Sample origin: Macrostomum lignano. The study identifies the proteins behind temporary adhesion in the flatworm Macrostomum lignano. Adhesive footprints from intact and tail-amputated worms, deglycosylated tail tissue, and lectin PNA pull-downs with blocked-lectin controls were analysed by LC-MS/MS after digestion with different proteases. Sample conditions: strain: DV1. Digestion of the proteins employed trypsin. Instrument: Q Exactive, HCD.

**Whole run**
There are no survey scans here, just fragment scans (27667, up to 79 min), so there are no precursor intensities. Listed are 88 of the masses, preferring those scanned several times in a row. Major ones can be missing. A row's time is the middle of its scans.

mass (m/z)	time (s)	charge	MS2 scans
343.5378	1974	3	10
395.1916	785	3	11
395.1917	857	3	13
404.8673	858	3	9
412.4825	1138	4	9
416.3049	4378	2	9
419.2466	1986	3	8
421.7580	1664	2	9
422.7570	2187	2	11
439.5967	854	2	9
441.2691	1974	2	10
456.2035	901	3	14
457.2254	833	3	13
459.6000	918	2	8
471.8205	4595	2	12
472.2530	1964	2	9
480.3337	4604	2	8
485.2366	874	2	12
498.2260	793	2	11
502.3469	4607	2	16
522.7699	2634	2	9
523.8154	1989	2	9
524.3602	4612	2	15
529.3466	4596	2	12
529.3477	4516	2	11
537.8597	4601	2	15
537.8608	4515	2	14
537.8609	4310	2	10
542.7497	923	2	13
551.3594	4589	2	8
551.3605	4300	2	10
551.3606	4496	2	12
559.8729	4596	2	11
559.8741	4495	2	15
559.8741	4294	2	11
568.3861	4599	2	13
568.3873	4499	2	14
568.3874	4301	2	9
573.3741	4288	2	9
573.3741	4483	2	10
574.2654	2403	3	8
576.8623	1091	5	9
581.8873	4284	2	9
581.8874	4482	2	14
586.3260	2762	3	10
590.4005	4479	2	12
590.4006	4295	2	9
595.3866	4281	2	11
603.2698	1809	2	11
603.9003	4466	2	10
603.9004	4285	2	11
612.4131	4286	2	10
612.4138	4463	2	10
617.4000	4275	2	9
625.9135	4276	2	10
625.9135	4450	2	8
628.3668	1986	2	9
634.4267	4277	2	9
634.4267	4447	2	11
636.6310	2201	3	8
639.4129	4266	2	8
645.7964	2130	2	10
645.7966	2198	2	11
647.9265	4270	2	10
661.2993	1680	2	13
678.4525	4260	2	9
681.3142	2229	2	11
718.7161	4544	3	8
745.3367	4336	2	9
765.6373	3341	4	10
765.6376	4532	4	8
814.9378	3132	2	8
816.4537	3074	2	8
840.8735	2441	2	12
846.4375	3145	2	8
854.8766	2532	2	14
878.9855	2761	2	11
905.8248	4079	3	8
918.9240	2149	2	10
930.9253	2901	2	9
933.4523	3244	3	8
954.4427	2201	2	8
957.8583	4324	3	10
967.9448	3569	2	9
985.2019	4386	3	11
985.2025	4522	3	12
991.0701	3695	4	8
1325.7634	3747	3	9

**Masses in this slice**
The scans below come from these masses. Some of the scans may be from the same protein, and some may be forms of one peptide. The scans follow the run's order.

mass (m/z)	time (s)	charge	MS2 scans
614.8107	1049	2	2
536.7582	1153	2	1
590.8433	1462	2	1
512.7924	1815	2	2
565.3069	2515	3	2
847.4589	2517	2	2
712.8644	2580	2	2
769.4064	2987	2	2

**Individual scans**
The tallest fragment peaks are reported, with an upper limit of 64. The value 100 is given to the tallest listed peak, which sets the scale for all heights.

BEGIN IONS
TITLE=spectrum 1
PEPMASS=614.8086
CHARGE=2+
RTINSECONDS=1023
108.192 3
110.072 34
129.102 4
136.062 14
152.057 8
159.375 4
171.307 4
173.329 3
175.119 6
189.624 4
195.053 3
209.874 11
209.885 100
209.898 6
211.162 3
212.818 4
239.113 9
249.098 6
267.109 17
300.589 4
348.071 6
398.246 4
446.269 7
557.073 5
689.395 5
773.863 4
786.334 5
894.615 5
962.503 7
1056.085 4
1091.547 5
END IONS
Hits: {"HEC(cam)LKDTVAR": "99%"}
Explained peaks: 175.119 is y1 | 446.269 is y4 | 689.395 is y6 | 962.503 is y8 | 1091.547 is y9 | 267.109 is b2 | 249.098 is b2-H2O | 239.113 is a2 | 110.072 is immonium H

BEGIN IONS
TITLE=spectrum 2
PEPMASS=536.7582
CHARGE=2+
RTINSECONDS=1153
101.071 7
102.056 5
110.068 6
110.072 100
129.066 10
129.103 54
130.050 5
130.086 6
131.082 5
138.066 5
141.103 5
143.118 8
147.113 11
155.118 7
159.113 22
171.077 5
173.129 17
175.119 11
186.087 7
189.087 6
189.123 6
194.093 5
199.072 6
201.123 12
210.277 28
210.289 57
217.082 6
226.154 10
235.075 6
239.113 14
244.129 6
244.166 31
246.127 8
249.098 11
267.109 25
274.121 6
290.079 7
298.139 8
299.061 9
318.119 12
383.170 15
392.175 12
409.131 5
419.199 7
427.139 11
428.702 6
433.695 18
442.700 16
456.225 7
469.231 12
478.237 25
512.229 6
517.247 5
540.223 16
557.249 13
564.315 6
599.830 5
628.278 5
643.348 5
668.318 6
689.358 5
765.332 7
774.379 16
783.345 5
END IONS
Hits: {"HEC(cam)LKDTVA": "98%"}
Explained peaks: 189.123 is y2 | 267.109 is b2 | 427.139 is b3 | 540.223 is b4 | 668.318 is b5 | 783.345 is b6 | 392.175 is b6++ | 442.700 is b7++ | 249.098 is b2-H2O | 409.131 is b3-H2O | 765.332 is b6-H2O | 383.170 is b6-H2O++ | 433.695 is b7-H2O++ | 239.113 is a2 | 512.229 is a4 | 517.247 is int C(cam)LKD | 102.056 is immonium E | 110.072 is immonium H

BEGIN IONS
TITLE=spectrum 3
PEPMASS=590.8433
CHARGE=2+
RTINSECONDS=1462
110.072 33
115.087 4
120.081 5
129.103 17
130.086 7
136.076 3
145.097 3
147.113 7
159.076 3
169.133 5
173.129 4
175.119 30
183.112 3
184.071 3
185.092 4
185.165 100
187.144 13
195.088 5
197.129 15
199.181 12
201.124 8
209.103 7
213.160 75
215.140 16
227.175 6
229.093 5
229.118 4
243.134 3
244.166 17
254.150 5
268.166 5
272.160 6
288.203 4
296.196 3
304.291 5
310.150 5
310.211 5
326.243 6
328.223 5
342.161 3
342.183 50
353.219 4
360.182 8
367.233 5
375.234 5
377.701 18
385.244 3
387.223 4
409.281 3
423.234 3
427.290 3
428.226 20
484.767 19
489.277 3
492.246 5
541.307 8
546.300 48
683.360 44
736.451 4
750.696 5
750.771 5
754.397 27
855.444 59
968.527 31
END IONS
Hits: {"VLITAHGNSLR": "99%"}
Explained peaks: 175.119 is y1 | 288.203 is y2 | 375.234 is y3 | 489.277 is y4 | 546.300 is y5 | 683.360 is y6 | 342.183 is y6++ | 754.397 is y7 | 377.701 is y7++ | 855.444 is y8 | 428.226 is y8++ | 968.527 is y9 | 484.767 is y9++ | 541.307 is y10++ | 213.160 is b2 | 326.243 is b3 | 427.290 is b4 | 409.281 is b4-H2O | 185.165 is a2 | 173.129 is int SL-CO | 183.112 is int SL-H2O | 187.144 is int IT-CO | 195.088 is int HG | 197.129 is int IT-H2O | 199.181 is int LI-CO | 201.124 is int SL | 209.103 is int AH | 215.140 is int IT | 227.175 is int LI | 310.150 is int TAH | 310.211 is int LIT-H2O | 328.223 is int LIT | 423.234 is int ITAH | 110.072 is immonium H

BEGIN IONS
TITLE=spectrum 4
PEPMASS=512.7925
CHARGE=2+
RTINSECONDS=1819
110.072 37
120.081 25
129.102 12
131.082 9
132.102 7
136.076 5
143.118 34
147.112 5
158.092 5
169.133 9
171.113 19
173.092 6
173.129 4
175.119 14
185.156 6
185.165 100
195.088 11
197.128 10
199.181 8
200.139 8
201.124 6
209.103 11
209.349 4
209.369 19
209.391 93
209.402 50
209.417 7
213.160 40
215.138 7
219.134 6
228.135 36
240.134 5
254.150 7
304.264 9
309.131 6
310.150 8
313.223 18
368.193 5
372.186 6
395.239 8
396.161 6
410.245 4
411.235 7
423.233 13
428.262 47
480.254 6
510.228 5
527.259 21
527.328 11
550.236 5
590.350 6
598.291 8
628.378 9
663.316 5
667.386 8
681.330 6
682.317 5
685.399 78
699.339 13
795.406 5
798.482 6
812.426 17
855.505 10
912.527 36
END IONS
Against scan 3, the neutral mass is about 156.10 Da lighter. Recurring here: that scan's b2. Moved by the same mass: that scan's y2 to 132.102 (y1 here), y3 to 219.134 (y2 here), y6 to 527.259 (y5 here), y7 to 598.291 (y6 here), y8 to 699.339 (y7 here).
Hits: {"VLITAHGNSL": "99%"}
Explained peaks: 132.102 is y1 | 219.134 is y2 | 527.259 is y5 | 598.291 is y6 | 699.339 is y7 | 812.426 is y8 | 213.160 is b2 | 201.124 is y2-H2O | 372.186 is y4-H2O | 510.228 is y5-NH3 | 681.330 is y7-H2O | 682.317 is y7-NH3 | 795.406 is y8-NH3 | 185.165 is a2 | 309.131 is int HGN | 310.150 is int TAH | 396.161 is int HGNS | 423.233 is int ITAH | 110.072 is immonium H

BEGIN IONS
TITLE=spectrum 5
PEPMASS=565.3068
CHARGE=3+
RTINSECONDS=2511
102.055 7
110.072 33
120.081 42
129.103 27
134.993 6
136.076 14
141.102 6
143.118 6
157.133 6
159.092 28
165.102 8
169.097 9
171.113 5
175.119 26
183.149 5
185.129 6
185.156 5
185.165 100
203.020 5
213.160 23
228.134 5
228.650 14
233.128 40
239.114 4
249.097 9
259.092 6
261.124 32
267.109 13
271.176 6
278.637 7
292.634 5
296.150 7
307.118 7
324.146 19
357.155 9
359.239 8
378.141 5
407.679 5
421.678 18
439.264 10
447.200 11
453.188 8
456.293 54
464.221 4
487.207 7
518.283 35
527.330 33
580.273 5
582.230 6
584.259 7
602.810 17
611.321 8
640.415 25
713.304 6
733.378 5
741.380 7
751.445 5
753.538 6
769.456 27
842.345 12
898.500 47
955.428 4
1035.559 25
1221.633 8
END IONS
Hits: {"VLPYWHEEIAPAIR": "99%"}
Explained peaks: 175.119 is y1 | 359.239 is y3 | 456.293 is y4 | 228.650 is y4++ | 527.330 is y5 | 640.415 is y6 | 769.456 is y7 | 898.500 is y8 | 1035.559 is y9 | 518.283 is y9++ | 1221.633 is y10 | 611.321 is y10++ | 741.380 is y12++ | 213.160 is b2 | 271.176 is y2-NH3 | 439.264 is y4-NH3 | 751.445 is y7-H2O | 602.810 is y10-NH3++ | 185.165 is a2 | 141.102 is int AP-CO | 157.133 is int IA-CO | 169.097 is int AP | 185.129 is int IA | 233.128 is int PY-CO | 239.114 is int HE-CO | 249.097 is int HE-H2O | 259.092 is int EE | 261.124 is int PY | 267.109 is int HE | 296.150 is int WH-CO | 324.146 is int WH | 447.200 is int PYW | 453.188 is int WHE | 487.207 is int YWH | 582.230 is int WHEE | 584.259 is int PYWH | 713.304 is int PYWHE | 842.345 is int PYWHEE | 102.055 is immonium E | 110.072 is immonium H | 136.076 is immonium Y | 159.092 is immonium W

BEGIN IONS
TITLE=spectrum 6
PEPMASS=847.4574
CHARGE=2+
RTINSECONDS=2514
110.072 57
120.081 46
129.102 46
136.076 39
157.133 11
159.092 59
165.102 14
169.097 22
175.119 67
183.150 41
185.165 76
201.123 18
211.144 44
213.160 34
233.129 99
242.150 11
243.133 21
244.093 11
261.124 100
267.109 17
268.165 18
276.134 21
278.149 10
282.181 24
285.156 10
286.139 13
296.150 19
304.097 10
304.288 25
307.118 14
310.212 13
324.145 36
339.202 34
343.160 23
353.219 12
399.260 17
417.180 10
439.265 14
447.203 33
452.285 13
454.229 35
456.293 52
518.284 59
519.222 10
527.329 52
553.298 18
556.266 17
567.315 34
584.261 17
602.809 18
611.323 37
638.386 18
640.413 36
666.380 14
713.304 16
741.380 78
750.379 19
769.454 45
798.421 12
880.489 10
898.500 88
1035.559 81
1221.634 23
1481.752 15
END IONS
The same neutral mass as scan 5, in a different charge state and at about the same time. The peaks in common include scan 5's y6, y7, y8, y9, y9++, y10, y10++ and y12++.
Hits: {"VLPYWHEEIAPAIR": "99%"}
Explained peaks: 175.119 is y1 | 456.293 is y4 | 527.329 is y5 | 640.413 is y6 | 769.454 is y7 | 898.500 is y8 | 1035.559 is y9 | 518.284 is y9++ | 1221.634 is y10 | 611.323 is y10++ | 1481.752 is y12 | 741.380 is y12++ | 213.160 is b2 | 310.212 is b3 | 439.265 is y4-NH3 | 880.489 is y8-H2O | 602.809 is y10-NH3++ | 454.229 is b7-H2O++ | 185.165 is a2 | 169.097 is int AP | 183.150 is int LP-CO | 211.144 is int LP | 233.129 is int PY-CO | 243.133 is int EI | 261.124 is int PY | 267.109 is int HE | 282.181 is int IAP | 296.150 is int WH-CO | 324.145 is int WH | 353.219 is int IAPA | 447.203 is int PYW | 584.261 is int PYWH | 713.304 is int PYWHE | 110.072 is immonium H | 136.076 is immonium Y | 159.092 is immonium W

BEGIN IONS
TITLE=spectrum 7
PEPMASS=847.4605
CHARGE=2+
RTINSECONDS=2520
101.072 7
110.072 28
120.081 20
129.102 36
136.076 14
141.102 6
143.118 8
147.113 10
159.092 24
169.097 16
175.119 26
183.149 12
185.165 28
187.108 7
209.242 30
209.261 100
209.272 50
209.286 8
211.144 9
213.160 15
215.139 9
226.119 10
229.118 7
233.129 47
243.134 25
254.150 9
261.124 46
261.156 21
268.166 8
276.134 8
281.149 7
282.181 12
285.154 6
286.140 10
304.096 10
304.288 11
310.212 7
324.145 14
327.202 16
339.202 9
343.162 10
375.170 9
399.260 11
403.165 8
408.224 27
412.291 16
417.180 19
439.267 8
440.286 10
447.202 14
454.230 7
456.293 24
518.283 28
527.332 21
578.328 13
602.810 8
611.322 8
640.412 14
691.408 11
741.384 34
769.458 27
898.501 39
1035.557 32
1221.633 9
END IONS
Same precursor as scan 6 and at about the same time. Shared peaks include scan 6's y6, y7, y8, y9, y9++, y10, y10++ and y12++.
Hits: {"VLPYWHEEIAPAIR": "99%"}
Explained peaks: 175.119 is y1 | 456.293 is y4 | 527.332 is y5 | 640.412 is y6 | 769.458 is y7 | 898.501 is y8 | 1035.557 is y9 | 518.283 is y9++ | 1221.633 is y10 | 611.322 is y10++ | 741.384 is y12++ | 213.160 is b2 | 310.212 is b3 | 439.267 is y4-NH3 | 602.810 is y10-NH3++ | 454.230 is b7-H2O++ | 185.165 is a2 | 282.181 is int IAP | 447.202 is int PYW | 110.072 is immonium H | 136.076 is immonium Y | 159.092 is immonium W

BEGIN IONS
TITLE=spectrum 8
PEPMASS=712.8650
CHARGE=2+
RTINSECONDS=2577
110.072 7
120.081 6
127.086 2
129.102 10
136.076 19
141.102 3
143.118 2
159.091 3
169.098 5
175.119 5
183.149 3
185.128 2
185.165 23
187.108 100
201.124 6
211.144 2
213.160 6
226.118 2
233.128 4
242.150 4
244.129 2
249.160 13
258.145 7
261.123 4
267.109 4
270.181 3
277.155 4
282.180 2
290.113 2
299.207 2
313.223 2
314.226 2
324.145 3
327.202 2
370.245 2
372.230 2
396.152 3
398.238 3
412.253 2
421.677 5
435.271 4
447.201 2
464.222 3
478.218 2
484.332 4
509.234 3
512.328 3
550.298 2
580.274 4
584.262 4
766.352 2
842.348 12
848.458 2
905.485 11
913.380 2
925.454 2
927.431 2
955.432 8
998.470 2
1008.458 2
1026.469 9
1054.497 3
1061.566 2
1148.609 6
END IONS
Relative to scan 5, the neutral mass is about 269.18 Da lighter. The peaks in common include scan 5's b2. Shifted by that mass: scan 5's y4 to 187.108 (y2 here), y5 to 258.145 (y3 here).
Hits: {"VLPYWHEEIAPA": "50%", "something unlisted": "50%"}
Explained peaks: 187.108 is y2 | 258.145 is y3 | 213.160 is b2 | 925.454 is b7 | 1054.497 is b8 | 169.098 is y2-H2O | 185.165 is a2 | 183.149 is int LP-CO | 185.128 is int IA | 211.144 is int LP | 233.128 is int PY-CO | 261.123 is int PY | 267.109 is int HE | 282.180 is int IAP | 324.145 is int WH | 396.152 is int HEE | 447.201 is int PYW | 509.234 is int HEEI | 584.262 is int PYWH | 842.348 is int PYWHEE | 110.072 is immonium H | 136.076 is immonium Y | 159.091 is immonium W

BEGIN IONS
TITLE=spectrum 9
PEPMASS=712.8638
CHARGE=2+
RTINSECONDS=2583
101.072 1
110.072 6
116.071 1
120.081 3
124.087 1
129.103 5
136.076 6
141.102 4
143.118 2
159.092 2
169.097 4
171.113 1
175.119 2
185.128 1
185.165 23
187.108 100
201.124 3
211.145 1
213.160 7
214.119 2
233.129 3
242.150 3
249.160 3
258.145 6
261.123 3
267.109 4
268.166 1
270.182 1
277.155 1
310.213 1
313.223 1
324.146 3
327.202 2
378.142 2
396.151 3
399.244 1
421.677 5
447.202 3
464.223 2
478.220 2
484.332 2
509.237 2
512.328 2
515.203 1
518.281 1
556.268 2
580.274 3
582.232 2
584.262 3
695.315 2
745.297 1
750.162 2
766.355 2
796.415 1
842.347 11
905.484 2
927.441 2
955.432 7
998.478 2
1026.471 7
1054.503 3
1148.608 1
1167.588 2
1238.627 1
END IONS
Against scan 5, this peptide measures about 269.19 Da lighter. Recurring here: scan 5's b2. Shifted by that mass: scan 5's y4 to 187.108 (y2 here), y5 to 258.145 (y3 here).
Hits: {"VLPYWHEEIAPA": "99%"}
Explained peaks: 187.108 is y2 | 258.145 is y3 | 213.160 is b2 | 310.213 is b3 | 796.415 is b6 | 1054.503 is b8 | 1167.588 is b9 | 1238.627 is b10 | 169.097 is y2-H2O | 185.165 is a2 | 185.128 is int IA | 211.145 is int LP | 233.129 is int PY-CO | 261.123 is int PY | 267.109 is int HE | 324.146 is int WH | 378.142 is int HEE-H2O | 396.151 is int HEE | 447.202 is int PYW | 509.237 is int HEEI | 582.232 is int WHEE | 584.262 is int PYWH | 842.347 is int PYWHEE | 110.072 is immonium H | 136.076 is immonium Y | 159.092 is immonium W

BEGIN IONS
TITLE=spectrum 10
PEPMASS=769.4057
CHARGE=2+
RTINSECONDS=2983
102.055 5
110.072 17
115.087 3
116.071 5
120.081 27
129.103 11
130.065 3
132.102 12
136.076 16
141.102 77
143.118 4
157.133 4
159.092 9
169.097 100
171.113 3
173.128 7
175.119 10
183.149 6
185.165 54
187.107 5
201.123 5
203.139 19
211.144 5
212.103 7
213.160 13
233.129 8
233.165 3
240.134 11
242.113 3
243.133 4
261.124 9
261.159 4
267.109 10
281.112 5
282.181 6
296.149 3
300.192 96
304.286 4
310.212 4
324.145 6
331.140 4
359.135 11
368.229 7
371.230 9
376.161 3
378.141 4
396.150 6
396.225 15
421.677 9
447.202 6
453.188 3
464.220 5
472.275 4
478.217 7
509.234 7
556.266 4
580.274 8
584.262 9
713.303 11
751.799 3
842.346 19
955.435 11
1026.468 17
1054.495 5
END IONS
Relative to scan 9, this peptide measures about 113.08 Da heavier. Recurring here: that scan's b2, b3 and b8. Shifted by that mass: scan 9's y2 to 300.192 (y3 here), y3 to 371.230 (y4 here).
Hits: {"VLPYWHEEIAPAI": "99%"}
Explained peaks: 132.102 is y1 | 203.139 is y2 | 300.192 is y3 | 371.230 is y4 | 213.160 is b2 | 310.212 is b3 | 1054.495 is b8 | 282.181 is y3-H2O | 185.165 is a2 | 240.134 is int APA | 378.141 is int HEE-H2O | 396.150 is int HEE | 447.202 is int PYW | 453.188 is int WHE | 509.234 is int HEEI | 584.262 is int PYWH | 713.303 is int PYWHE | 842.346 is int PYWHEE | 102.055 is immonium E | 110.072 is immonium H | 136.076 is immonium Y | 159.092 is immonium W

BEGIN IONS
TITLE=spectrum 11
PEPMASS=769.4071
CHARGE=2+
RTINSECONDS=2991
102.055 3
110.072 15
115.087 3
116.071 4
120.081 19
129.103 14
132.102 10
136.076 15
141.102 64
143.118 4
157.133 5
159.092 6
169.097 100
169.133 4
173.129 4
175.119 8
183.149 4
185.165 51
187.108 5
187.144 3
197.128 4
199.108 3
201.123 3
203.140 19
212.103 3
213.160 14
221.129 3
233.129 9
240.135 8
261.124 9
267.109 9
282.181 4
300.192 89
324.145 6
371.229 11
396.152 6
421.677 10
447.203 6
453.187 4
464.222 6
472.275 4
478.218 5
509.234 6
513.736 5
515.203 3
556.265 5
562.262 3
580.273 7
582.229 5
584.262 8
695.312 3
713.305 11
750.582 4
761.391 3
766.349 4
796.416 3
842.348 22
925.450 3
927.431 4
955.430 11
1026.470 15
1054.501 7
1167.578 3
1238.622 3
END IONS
The same precursor as scan 10 and at about the same time. Shared peaks include that scan's b2, b8, y1, y2, y3 and y4.
Hits: {"VLPYWHEEIAPAI": "99%"}
Explained peaks: 132.102 is y1 | 203.140 is y2 | 300.192 is y3 | 371.229 is y4 | 213.160 is b2 | 796.416 is b6 | 925.450 is b7 | 1054.501 is b8 | 1167.578 is b9 | 1238.622 is b10 | 282.181 is y3-H2O | 185.165 is a2 | 240.135 is int APA | 396.152 is int HEE | 447.203 is int PYW | 453.187 is int WHE | 509.234 is int HEEI | 582.229 is int WHEE | 584.262 is int PYWH | 713.305 is int PYWHE | 842.348 is int PYWHEE | 102.055 is immonium E | 110.072 is immonium H | 136.076 is immonium Y | 159.092 is immonium W

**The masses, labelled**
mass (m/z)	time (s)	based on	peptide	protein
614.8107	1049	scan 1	HEC(cam)LKDTVAR	Phosphoglycerate mutase (A0A267EKS2)
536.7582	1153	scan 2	HEC(cam)LKDTVA	Phosphoglycerate mutase (A0A267EKS2)
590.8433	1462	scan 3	VLITAHGNSLR	Phosphoglycerate mutase (A0A267EKS2)
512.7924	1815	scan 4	VLITAHGNSL	Phosphoglycerate mutase (A0A267EKS2)
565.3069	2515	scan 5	VLPYWHEEIAPAIR	Phosphoglycerate mutase (A0A267EKS2)
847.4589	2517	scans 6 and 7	VLPYWHEEIAPAIR	Phosphoglycerate mutase (A0A267EKS2)
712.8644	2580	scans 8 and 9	VLPYWHEEIAPA	Phosphoglycerate mutase (A0A267EKS2)
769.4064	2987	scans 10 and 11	VLPYWHEEIAPAI	Phosphoglycerate mutase (A0A267EKS2)

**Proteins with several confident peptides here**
- Scans 1, 2, 3, 4, 5, 6, 7, 9, 10 and 11: 7 peptides of Phosphoglycerate mutase (BOX15_Mlig015371g1, A0A267EKS2). These scans cover residues 159-182 and 187-197 of its 258 residues. Scan 8 may belong here too.